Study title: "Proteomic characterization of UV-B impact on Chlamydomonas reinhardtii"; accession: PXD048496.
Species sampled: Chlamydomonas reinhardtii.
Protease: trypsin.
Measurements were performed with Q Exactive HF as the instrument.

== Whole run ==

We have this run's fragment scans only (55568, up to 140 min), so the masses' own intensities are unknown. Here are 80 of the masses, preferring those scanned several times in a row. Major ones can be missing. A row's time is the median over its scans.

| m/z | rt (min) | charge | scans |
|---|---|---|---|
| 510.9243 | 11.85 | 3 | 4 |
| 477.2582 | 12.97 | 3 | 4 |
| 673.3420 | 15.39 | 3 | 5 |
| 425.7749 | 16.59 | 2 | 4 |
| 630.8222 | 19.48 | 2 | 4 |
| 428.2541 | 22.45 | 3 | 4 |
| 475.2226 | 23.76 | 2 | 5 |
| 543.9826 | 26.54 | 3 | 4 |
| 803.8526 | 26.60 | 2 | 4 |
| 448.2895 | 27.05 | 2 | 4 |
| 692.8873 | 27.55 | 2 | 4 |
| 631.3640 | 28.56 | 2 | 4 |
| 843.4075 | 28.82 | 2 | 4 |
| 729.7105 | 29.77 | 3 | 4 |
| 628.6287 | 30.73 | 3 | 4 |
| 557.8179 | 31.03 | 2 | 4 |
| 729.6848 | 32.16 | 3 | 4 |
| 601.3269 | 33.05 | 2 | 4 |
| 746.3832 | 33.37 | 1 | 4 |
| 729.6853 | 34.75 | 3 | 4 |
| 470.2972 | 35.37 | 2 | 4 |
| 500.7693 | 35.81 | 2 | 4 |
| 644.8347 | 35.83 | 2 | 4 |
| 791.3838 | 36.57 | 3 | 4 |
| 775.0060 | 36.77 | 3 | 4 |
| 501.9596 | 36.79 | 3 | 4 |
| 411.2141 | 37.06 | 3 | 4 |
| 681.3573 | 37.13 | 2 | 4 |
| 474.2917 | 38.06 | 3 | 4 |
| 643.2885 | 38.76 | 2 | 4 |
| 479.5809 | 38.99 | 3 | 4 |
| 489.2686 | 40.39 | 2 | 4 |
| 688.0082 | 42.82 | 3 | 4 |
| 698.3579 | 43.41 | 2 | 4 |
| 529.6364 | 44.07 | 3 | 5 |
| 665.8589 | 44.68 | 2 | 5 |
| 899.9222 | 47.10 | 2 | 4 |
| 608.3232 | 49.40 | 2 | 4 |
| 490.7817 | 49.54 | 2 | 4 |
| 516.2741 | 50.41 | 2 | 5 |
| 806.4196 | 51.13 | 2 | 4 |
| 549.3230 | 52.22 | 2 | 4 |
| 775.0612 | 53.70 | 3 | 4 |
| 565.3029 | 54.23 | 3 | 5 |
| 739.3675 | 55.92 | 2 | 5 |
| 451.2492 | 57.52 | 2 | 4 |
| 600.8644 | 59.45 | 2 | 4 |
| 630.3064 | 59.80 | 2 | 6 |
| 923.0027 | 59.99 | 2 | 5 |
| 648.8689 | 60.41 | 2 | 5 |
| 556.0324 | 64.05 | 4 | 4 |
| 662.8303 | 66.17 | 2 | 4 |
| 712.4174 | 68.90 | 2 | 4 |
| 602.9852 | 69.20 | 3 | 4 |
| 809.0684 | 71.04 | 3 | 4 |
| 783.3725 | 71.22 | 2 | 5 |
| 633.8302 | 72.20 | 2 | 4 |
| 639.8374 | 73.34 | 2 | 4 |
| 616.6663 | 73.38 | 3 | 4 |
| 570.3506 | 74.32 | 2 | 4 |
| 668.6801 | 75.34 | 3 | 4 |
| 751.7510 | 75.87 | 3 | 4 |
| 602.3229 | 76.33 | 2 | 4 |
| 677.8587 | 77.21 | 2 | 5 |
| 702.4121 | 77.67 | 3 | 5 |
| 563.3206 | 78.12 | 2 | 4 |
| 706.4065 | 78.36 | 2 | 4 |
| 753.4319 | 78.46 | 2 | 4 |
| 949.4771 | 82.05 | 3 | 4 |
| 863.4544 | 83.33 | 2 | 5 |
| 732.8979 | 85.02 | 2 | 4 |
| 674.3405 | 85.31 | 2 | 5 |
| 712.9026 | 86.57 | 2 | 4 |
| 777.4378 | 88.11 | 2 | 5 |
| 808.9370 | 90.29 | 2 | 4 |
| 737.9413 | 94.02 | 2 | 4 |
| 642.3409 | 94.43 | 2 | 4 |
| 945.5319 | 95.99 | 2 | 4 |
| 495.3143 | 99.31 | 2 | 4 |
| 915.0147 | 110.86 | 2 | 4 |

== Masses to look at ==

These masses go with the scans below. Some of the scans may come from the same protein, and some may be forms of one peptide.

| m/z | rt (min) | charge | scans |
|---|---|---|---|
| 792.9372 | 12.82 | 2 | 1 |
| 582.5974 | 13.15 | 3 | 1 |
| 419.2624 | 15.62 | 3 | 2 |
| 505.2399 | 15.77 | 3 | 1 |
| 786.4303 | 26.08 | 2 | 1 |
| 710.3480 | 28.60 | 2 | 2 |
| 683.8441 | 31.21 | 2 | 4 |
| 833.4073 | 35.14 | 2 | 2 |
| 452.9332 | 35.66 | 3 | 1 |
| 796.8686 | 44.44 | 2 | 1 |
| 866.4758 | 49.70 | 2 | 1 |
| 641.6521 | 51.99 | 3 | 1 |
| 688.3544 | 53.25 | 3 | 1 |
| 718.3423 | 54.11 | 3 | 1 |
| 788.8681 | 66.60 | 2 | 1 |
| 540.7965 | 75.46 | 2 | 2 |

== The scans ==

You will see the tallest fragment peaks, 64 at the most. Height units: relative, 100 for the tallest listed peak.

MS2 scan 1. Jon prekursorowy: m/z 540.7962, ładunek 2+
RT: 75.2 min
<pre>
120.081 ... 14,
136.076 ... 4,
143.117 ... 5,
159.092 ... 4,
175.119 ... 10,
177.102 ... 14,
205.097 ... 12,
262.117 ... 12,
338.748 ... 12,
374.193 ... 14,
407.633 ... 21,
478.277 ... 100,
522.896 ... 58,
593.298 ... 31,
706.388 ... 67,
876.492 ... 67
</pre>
Possible sequences:
* GFGILDVGFR: 0.99
Protein: Photosystem II stability/assembly factor (CHLRE_06g273700v5, A0A2K3DNI1)
Peak identities: 175.119 -> y1 | 478.277 -> y4 | 593.298 -> y5 | 706.388 -> y6 | 876.492 -> y8 | 205.097 -> b2 | 262.117 -> b3 | 177.102 -> a2 | 120.081 -> immonium F

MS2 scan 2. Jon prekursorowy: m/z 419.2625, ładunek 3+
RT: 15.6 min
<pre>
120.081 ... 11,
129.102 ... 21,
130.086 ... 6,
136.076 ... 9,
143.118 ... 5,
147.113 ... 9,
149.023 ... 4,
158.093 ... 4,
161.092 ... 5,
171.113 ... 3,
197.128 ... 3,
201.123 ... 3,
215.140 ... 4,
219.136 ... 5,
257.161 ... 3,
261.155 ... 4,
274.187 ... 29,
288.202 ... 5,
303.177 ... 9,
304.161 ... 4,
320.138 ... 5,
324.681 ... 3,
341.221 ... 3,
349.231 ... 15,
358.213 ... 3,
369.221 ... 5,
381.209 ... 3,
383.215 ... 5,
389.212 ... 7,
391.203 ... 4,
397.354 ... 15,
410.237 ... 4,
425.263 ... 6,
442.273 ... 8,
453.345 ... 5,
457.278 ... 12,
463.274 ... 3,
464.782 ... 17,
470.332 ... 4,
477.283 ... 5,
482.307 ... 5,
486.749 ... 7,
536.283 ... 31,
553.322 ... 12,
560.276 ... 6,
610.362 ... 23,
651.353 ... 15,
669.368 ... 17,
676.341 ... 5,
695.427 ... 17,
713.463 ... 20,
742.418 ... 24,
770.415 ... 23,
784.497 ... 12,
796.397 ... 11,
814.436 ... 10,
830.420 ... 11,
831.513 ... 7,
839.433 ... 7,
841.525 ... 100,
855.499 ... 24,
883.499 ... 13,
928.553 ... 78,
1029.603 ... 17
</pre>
Possible sequences:
* LLTSGASRPLIK: 0.99
Protein: Clathrin adaptor alpha/beta/gamma-adaptin appendage Ig-like subdomain domain-containing protein (CHLRE_12g488850v5, A0A2K3D282)
Peak identities: 147.113 -> y1 | 470.332 -> y4 | 713.463 -> y6 | 784.497 -> y7 | 841.525 -> y8 | 928.553 -> y9 | 464.782 -> y9²⁺ | 1029.603 -> y10 | 883.499 -> b9 | 129.102 -> y1-H2O | 130.086 -> y1-NH3 | 855.499 -> a9

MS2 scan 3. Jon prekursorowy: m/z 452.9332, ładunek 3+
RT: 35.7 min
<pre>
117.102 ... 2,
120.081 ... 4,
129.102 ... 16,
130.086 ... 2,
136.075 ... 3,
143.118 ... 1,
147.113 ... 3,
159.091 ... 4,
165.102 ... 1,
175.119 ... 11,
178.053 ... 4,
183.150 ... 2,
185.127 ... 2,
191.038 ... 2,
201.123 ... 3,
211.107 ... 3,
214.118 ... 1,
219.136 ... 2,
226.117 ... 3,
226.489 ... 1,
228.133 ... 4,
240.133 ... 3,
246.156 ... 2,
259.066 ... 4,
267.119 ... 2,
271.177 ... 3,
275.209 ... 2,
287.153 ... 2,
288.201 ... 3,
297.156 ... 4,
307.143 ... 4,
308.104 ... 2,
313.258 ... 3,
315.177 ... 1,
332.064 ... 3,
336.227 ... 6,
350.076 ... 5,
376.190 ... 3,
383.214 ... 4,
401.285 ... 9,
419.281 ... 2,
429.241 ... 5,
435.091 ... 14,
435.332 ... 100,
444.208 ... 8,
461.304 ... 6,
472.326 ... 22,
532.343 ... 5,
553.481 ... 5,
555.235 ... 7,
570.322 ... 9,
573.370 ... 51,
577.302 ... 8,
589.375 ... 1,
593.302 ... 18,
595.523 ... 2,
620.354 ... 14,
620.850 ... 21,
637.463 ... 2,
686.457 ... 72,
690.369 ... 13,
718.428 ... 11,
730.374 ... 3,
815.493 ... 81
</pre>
Possible sequences:
* VQADKELTALIR: 0.99
Protein: D-lactate dehydrogenase (cytochrome) (CHLRE_06g288700v5, A8J2E9)
Peak identities: 175.119 -> y1 | 288.201 -> y2 | 401.285 -> y3 | 472.326 -> y4 | 573.370 -> y5 | 686.457 -> y6 | 815.493 -> y7 | 228.133 -> b2 | 620.354 -> y11-H2O²⁺ | 620.850 -> y11-NH3²⁺ | 211.107 -> b2-NH3 | 271.177 -> a3 | 185.127 -> internal AL | 444.208 -> internal ADKE

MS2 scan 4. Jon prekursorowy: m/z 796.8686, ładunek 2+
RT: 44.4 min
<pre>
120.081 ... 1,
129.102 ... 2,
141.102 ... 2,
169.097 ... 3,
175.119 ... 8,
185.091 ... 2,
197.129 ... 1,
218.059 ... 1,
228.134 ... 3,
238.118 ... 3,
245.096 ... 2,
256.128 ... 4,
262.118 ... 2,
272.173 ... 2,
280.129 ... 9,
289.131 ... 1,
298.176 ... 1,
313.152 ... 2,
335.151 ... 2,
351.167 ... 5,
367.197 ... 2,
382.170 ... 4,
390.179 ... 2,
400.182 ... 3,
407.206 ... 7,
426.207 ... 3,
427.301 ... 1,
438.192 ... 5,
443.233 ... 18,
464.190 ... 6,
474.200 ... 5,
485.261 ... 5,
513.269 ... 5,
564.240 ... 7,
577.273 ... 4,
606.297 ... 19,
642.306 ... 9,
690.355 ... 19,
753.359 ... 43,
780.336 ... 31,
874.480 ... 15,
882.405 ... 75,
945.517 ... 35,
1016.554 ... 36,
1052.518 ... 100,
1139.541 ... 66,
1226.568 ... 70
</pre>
Possible sequences:
* GC[+57.0215]DPM[+15.9949]AAALLIEC[+57.0215]R: 0.99
Protein: D-lactate dehydrogenase (cytochrome) (CHLRE_06g288700v5, A8J2E9)
Peak identities: 175.119 -> y1 | 335.151 -> y2 | 464.190 -> y3 | 577.273 -> y4 | 690.355 -> y5 | 874.480 -> y7 | 945.517 -> y8 | 1016.554 -> y9 | 218.059 -> b2
Looks chimeric with: QAPASSGIEFYGPNR/2 at m/z 797.38, with 443.233 -> y4 | 606.297 -> y5 | 882.405 -> y7 | 1052.518 -> y9 | 1139.541 -> y10

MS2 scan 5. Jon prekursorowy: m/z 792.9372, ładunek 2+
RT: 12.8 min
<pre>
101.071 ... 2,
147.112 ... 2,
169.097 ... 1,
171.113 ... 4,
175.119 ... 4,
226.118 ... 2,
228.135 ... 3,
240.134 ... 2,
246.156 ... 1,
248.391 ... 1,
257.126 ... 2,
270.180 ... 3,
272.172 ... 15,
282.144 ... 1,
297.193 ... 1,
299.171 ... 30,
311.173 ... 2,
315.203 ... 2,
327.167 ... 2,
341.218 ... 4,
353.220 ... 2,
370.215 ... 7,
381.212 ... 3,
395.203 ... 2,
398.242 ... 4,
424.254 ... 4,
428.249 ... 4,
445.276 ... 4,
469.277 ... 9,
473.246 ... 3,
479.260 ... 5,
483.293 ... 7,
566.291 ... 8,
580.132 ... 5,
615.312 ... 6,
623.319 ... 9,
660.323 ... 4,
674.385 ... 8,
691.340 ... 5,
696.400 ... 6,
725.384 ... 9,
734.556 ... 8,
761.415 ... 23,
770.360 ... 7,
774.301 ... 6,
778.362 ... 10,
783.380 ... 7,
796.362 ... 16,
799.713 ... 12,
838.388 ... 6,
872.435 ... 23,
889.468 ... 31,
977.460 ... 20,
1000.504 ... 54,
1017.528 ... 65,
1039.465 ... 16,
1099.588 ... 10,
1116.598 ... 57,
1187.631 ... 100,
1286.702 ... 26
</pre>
Possible sequences:
* VAQVAVQQSTQQAVK: 0.99
Protein: D-lactate dehydrogenase (cytochrome) (CHLRE_06g288700v5, A8J2E9)
Peak identities: 147.112 -> y1 | 445.276 -> y4 | 674.385 -> y6 | 761.415 -> y7 | 381.212 -> y7²⁺ | 889.468 -> y8 | 1017.528 -> y9 | 1116.598 -> y10 | 1187.631 -> y11 | 1286.702 -> y12 | 171.113 -> b2 | 299.171 -> b3 | 398.242 -> b4 | 469.277 -> b5 | 696.400 -> b7 | 428.249 -> y4-NH3 | 872.435 -> y8-NH3 | 1000.504 -> y9-NH3 | 1099.588 -> y10-NH3 | 282.144 -> b3-NH3 | 228.135 -> internal QV | 257.126 -> internal QQ | 270.180 -> internal VAV | 101.071 -> immonium Q

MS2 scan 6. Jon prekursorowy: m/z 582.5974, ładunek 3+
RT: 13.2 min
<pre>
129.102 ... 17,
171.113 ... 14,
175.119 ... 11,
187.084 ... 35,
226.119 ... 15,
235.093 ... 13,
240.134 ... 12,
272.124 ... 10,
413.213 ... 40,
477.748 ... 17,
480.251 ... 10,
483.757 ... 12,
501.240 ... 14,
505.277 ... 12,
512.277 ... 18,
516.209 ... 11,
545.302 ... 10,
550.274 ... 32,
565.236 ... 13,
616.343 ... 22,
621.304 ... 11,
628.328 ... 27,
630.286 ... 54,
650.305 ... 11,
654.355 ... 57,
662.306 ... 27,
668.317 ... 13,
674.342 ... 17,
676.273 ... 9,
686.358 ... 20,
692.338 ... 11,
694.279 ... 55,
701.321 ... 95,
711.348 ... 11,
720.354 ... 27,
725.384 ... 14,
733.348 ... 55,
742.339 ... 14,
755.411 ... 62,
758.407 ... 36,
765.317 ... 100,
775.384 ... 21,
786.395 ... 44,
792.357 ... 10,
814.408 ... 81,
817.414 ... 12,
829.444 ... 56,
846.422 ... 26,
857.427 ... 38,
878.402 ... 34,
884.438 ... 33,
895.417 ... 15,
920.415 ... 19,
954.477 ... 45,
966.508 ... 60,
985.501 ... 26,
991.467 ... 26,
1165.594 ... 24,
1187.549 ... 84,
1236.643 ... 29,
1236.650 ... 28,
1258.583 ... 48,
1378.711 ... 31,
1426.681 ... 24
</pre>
Possible sequences:
* MMGPAASDTETAAVHEK: 0.99
Protein: D-lactate dehydrogenase (cytochrome) (CHLRE_06g288700v5, A8J2E9)
Peak identities: 413.213 -> y3 | 512.277 -> y4 | 654.355 -> y6 | 755.411 -> y7 | 884.438 -> y8 | 985.501 -> y9 | 1187.549 -> y11 | 1258.583 -> y12 | 1426.681 -> y14 | 129.102 -> y1-H2O | 733.348 -> y15-H2O²⁺ | 235.093 -> a2 | 226.119 -> internal GPA | 240.134 -> internal PAA

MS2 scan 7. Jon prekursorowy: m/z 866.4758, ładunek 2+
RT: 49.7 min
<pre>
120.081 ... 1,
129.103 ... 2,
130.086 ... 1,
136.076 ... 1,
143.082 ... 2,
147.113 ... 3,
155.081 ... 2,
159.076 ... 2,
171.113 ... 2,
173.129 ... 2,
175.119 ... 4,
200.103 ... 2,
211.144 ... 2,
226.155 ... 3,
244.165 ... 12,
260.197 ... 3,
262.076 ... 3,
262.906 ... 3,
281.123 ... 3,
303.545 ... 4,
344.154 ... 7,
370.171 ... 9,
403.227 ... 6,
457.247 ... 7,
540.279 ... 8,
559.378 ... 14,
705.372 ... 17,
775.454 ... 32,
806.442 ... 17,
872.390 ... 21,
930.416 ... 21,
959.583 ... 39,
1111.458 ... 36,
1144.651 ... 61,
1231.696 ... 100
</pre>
Possible sequences:
* AAGTSLSGQAITDSVLIK: 0.99
Protein: D-lactate dehydrogenase (cytochrome) (CHLRE_06g288700v5, A8J2E9)
Peak identities: 147.113 -> y1 | 260.197 -> y2 | 559.378 -> y5 | 775.454 -> y7 | 959.583 -> y9 | 1144.651 -> y11 | 1231.696 -> y12 | 143.082 -> b2 | 200.103 -> b3 | 129.103 -> y1-H2O | 130.086 -> y1-NH3 | 370.171 -> b5-H2O | 159.076 -> internal GT | 344.154 -> internal SGQA

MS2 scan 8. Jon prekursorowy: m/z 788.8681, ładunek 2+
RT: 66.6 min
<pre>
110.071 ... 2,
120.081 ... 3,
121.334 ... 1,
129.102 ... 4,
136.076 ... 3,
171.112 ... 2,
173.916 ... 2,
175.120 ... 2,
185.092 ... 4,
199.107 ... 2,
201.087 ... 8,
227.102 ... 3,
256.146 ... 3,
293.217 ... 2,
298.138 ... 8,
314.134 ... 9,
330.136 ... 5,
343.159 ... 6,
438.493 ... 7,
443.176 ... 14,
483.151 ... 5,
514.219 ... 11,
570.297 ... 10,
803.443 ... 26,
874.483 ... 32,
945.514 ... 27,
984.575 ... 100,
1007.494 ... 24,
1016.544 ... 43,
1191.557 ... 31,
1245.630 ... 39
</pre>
Compared with scan 4, this peptide measures about 16.00 Da lighter. Recurring here: scan 4's y1, y7, y8 and y9.
Possible sequences:
* GC[+57.0215]DPMAAALLIEC[+57.0215]R: 0.90
Protein: D-lactate dehydrogenase (cytochrome) (CHLRE_06g288700v5, A8J2E9)
Peak identities: 175.120 -> y1 | 803.443 -> y6 | 874.483 -> y7 | 945.514 -> y8 | 1016.544 -> y9

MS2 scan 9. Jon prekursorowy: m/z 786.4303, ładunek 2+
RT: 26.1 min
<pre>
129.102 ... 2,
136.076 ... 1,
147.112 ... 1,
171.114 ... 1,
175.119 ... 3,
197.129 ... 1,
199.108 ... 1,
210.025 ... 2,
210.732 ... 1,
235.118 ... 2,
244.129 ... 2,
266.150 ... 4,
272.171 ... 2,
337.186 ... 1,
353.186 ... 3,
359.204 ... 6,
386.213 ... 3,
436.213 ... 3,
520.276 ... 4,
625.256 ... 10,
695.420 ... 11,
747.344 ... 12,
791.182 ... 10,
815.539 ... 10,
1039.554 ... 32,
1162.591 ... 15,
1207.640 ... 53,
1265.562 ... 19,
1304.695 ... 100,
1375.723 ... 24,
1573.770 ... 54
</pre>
Possible sequences:
* VPAPPAPAAAEASGIPR: 0.90
Protein: D-lactate dehydrogenase (cytochrome) (CHLRE_06g288700v5, A8J2E9)
Peak identities: 175.119 -> y1 | 272.171 -> y2 | 1039.554 -> y11 | 520.276 -> y11²⁺ | 1207.640 -> y13 | 1304.695 -> y14 | 1375.723 -> y15 | 197.129 -> b2 | 171.114 -> internal GI | 266.150 -> internal PAP | 337.186 -> internal APPA

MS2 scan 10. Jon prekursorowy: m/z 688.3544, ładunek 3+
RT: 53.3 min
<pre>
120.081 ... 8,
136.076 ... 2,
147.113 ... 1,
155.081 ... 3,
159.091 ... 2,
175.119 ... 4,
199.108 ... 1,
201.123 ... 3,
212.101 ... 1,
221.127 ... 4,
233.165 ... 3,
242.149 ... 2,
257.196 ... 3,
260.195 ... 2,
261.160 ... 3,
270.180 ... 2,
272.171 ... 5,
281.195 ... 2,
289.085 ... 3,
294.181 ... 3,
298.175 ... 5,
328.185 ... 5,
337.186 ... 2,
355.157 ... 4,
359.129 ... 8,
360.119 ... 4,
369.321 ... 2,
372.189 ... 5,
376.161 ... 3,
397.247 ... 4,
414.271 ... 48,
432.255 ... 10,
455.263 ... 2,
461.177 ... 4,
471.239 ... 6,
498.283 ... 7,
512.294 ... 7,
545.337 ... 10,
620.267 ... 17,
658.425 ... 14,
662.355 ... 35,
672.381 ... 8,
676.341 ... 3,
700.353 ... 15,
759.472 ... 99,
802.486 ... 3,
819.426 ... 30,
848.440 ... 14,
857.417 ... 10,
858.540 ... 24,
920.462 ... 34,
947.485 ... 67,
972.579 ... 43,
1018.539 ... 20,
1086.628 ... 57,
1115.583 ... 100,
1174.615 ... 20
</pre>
Possible sequences:
* RLQNMGFTPAGEVWVTTR: 0.90
Protein: Photosystem II stability/assembly factor (CHLRE_06g273700v5, A0A2K3DNI1)
Peak identities: 175.119 -> y1 | 662.355 -> y5 | 947.485 -> y8 | 1018.539 -> y9 | 1115.583 -> y10 | 512.294 -> b4 | 700.353 -> b6 | 120.081 -> immonium F | 159.091 -> immonium W

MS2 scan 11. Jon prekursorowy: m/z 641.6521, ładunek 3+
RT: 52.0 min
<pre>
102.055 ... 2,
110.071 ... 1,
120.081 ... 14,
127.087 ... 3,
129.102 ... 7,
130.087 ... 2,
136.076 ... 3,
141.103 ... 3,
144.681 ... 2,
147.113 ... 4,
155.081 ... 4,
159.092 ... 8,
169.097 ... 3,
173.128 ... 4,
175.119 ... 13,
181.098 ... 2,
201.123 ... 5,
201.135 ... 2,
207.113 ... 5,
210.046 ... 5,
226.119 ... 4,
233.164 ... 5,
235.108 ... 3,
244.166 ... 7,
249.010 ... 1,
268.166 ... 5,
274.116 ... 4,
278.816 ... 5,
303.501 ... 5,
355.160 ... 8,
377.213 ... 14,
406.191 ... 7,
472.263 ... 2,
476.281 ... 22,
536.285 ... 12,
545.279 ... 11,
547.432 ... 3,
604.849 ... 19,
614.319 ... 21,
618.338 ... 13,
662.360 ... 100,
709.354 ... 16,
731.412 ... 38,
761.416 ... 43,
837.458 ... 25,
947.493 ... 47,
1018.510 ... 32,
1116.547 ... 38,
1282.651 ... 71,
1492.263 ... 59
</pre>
Relative to scan 10, the neutral mass is about 140.11 Da lighter. The peaks in common include that scan's y1, y5 and y8.
Possible sequences:
* LQNM[+15.9949]GFTPAGEVWVTTR: 0.90
Protein: Photosystem II stability/assembly factor (CHLRE_06g273700v5, A0A2K3DNI1)
Peak identities: 175.119 -> y1 | 377.213 -> y3 | 476.281 -> y4 | 662.360 -> y5 | 947.493 -> y8 | 226.119 -> internal PAG | 355.160 -> internal PAGE | 102.055 -> immonium E | 120.081 -> immonium F | 159.092 -> immonium W

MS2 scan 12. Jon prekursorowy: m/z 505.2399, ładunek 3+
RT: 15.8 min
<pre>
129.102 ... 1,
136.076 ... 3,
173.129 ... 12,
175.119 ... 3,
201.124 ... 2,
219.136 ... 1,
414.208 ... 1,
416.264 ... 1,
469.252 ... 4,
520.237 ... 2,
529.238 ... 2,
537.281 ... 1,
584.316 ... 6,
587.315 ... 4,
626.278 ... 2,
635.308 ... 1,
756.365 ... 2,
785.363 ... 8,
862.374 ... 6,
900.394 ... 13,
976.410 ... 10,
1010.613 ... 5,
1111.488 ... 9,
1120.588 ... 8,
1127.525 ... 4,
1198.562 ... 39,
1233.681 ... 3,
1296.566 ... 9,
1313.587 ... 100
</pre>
Possible sequences:
* SIDAARDEGFNYR: 0.99
Protein: Photosystem II stability/assembly factor (CHLRE_06g273700v5, A0A2K3DNI1)
Peak identities: 175.119 -> y1 | 785.363 -> y6 | 900.394 -> y7 | 1127.525 -> y9 | 1198.562 -> y10 | 1313.587 -> y11 | 201.124 -> b2 | 520.237 -> y8-NH3²⁺ | 1296.566 -> y11-NH3 | 173.129 -> a2 | 414.208 -> internal DAAR | 136.076 -> immonium Y

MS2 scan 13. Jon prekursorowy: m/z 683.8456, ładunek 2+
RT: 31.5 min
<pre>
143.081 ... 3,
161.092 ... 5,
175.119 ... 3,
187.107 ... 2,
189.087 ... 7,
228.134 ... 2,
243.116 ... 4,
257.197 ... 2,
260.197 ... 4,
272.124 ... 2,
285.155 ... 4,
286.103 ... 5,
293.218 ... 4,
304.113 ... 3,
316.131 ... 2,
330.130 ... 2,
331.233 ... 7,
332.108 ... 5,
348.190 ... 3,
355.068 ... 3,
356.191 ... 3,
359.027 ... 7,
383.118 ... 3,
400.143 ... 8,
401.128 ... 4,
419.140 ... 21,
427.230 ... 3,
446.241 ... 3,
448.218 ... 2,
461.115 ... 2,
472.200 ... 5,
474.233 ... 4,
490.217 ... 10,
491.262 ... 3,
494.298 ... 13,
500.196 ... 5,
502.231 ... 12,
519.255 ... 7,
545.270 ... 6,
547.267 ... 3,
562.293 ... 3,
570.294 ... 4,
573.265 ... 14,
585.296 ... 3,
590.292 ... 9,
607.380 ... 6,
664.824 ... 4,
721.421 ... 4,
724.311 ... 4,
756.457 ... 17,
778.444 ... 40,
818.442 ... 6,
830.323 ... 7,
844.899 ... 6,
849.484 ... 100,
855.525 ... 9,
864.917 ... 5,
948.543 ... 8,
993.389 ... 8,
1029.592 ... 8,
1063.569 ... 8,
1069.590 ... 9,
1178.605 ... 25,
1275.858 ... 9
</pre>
Possible sequences:
* STDDVAGNLYAIK: 0.99
Protein: Photosystem II stability/assembly factor (CHLRE_06g273700v5, A0A2K3DNI1)
Peak identities: 260.197 -> y2 | 331.233 -> y3 | 494.298 -> y4 | 607.380 -> y5 | 721.421 -> y6 | 778.444 -> y7 | 849.484 -> y8 | 948.543 -> y9 | 1063.569 -> y10 | 1178.605 -> y11 | 189.087 -> b2 | 304.113 -> b3 | 419.140 -> b4 | 286.103 -> b3-H2O | 401.128 -> b4-H2O | 500.196 -> b5-H2O | 161.092 -> a2 | 228.134 -> internal NL | 285.155 -> internal GNL | 330.130 -> internal DDV | 332.108 -> internal TDD | 348.190 -> internal LYA | 356.191 -> internal AGNL | 448.218 -> internal GNLY

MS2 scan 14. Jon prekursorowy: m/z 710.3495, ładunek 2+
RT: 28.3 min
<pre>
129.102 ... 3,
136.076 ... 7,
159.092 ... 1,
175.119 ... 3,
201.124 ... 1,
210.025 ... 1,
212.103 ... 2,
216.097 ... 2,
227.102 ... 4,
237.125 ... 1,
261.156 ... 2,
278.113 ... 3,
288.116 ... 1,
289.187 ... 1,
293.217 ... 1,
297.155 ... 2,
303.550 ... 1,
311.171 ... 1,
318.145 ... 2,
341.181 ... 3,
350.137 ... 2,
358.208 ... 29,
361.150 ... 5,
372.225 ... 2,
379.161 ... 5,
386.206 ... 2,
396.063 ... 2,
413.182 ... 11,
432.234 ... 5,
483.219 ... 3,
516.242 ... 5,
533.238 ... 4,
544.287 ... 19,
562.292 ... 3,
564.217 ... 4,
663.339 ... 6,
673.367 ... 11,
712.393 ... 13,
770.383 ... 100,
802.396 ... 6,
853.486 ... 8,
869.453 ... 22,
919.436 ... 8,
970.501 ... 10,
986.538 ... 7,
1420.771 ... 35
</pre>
Possible sequences:
* ATYNTVPEWPNK: 0.99
Protein: D-lactate dehydrogenase (cytochrome) (CHLRE_06g288700v5, A8J2E9)
Peak identities: 261.156 -> y2 | 358.208 -> y3 | 544.287 -> y4 | 770.383 -> y6 | 869.453 -> y7 | 970.501 -> y8 | 129.102 -> y1-H2O | 341.181 -> y3-NH3 | 318.145 -> b3-H2O | 533.238 -> b5-H2O | 201.124 -> internal TV | 212.103 -> internal PN | 216.097 -> internal NT | 227.102 -> internal PE | 278.113 -> internal YN | 361.150 -> internal TYN-H2O | 379.161 -> internal TYN | 413.182 -> internal PEW | 136.076 -> immonium Y | 159.092 -> immonium W

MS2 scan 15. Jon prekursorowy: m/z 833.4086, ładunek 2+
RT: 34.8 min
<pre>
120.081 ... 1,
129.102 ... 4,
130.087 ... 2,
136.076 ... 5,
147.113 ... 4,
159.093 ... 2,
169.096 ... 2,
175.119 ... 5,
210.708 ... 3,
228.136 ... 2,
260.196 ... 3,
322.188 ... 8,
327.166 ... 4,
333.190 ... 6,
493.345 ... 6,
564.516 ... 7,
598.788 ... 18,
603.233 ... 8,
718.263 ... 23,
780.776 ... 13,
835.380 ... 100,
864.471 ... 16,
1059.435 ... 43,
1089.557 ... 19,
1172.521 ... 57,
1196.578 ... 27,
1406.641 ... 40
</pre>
Possible sequences:
* [+27.9949]-DRSTDDVAGNLYAIK: 0.30
Protein: Photosystem II stability/assembly factor (CHLRE_06g273700v5, A0A2K3DNI1), if the peptide is right
Peak identities: 147.113 -> y1 | 260.196 -> y2 | 603.233 -> b5 | 718.263 -> b6 | 1059.435 -> b10 | 1172.521 -> b11 | 129.102 -> y1-H2O | 130.087 -> y1-NH3 | 228.136 -> internal NL | 136.076 -> immonium Y

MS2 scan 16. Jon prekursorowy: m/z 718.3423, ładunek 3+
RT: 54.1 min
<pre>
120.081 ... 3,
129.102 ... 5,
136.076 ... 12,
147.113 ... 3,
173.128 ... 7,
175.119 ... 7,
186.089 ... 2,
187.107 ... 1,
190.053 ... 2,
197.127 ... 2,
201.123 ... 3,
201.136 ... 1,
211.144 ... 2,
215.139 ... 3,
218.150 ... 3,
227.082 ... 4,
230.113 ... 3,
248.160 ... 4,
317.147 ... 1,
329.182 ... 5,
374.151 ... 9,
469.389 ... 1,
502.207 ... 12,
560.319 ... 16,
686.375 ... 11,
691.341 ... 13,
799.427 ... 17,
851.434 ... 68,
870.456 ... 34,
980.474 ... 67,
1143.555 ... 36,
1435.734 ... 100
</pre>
Possible sequences:
* TVSSGISGASYYEGSFSNLAR: 0.90
Protein: Photosystem II stability/assembly factor (CHLRE_06g273700v5, A0A2K3DNI1)
Peak identities: 175.119 -> y1 | 560.319 -> y5 | 851.434 -> y8 | 980.474 -> y9 | 1143.555 -> y10 | 201.123 -> b2 | 173.128 -> a2 | 187.107 -> internal VS | 329.182 -> internal ISGA | 120.081 -> immonium F | 136.076 -> immonium Y

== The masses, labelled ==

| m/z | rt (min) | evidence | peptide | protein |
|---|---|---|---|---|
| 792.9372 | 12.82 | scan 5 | VAQVAVQQSTQQAVK | D-lactate dehydrogenase (cytochrome) (A8J2E9) |
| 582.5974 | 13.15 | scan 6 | MMGPAASDTETAAVHEK | D-lactate dehydrogenase (cytochrome) (A8J2E9) |
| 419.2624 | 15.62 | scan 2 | LLTSGASRPLIK | Clathrin adaptor alpha/beta/gamma-adaptin appendage Ig-like subdomain domain-containing protein (A0A2K3D282) |
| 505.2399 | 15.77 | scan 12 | SIDAARDEGFNYR | Photosystem II stability/assembly factor (A0A2K3DNI1) |
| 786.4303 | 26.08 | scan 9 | VPAPPAPAAAEASGIPR | D-lactate dehydrogenase (cytochrome) (A8J2E9) |
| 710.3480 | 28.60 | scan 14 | ATYNTVPEWPNK | D-lactate dehydrogenase (cytochrome) (A8J2E9) |
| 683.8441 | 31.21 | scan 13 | STDDVAGNLYAIK | Photosystem II stability/assembly factor (A0A2K3DNI1) |
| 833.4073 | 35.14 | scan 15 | [+27.9949]-DRSTDDVAGNLYAIK (only a guess) | Photosystem II stability/assembly factor (A0A2K3DNI1), if the peptide is right |
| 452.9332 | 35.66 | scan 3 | VQADKELTALIR | D-lactate dehydrogenase (cytochrome) (A8J2E9) |
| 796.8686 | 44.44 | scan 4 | GC[+57.0215]DPM[+15.9949]AAALLIEC[+57.0215]R | D-lactate dehydrogenase (cytochrome) (A8J2E9) |
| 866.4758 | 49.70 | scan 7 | AAGTSLSGQAITDSVLIK | D-lactate dehydrogenase (cytochrome) (A8J2E9) |
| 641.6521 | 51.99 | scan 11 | LQNM[+15.9949]GFTPAGEVWVTTR | Photosystem II stability/assembly factor (A0A2K3DNI1) |
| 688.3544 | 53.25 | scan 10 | RLQNMGFTPAGEVWVTTR | Photosystem II stability/assembly factor (A0A2K3DNI1) |
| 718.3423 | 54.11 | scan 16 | TVSSGISGASYYEGSFSNLAR | Photosystem II stability/assembly factor (A0A2K3DNI1) |
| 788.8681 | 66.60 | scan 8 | GC[+57.0215]DPMAAALLIEC[+57.0215]R | D-lactate dehydrogenase (cytochrome) (A8J2E9) |
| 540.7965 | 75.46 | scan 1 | GFGILDVGFR | Photosystem II stability/assembly factor (A0A2K3DNI1) |

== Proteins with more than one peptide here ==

- Scans 1, 10, 11, 12, 13 and 16: 6 peptides of Photosystem II stability/assembly factor (CHLRE_06g273700v5, A0A2K3DNI1). These scans cover residues 128-140, 230-250, 286-303, 329-338 and 367-379 of its 403 residues. Scan 15 may belong here too.
- Scans 3, 4, 5, 6, 7, 8, 9 and 14: 7 peptides of D-lactate dehydrogenase (cytochrome) (CHLRE_06g288700v5, A8J2E9). These scans cover residues 54-68, 176-193, 320-331, 376-387, 442-455, 837-853 and 865-881 of its 1095 residues.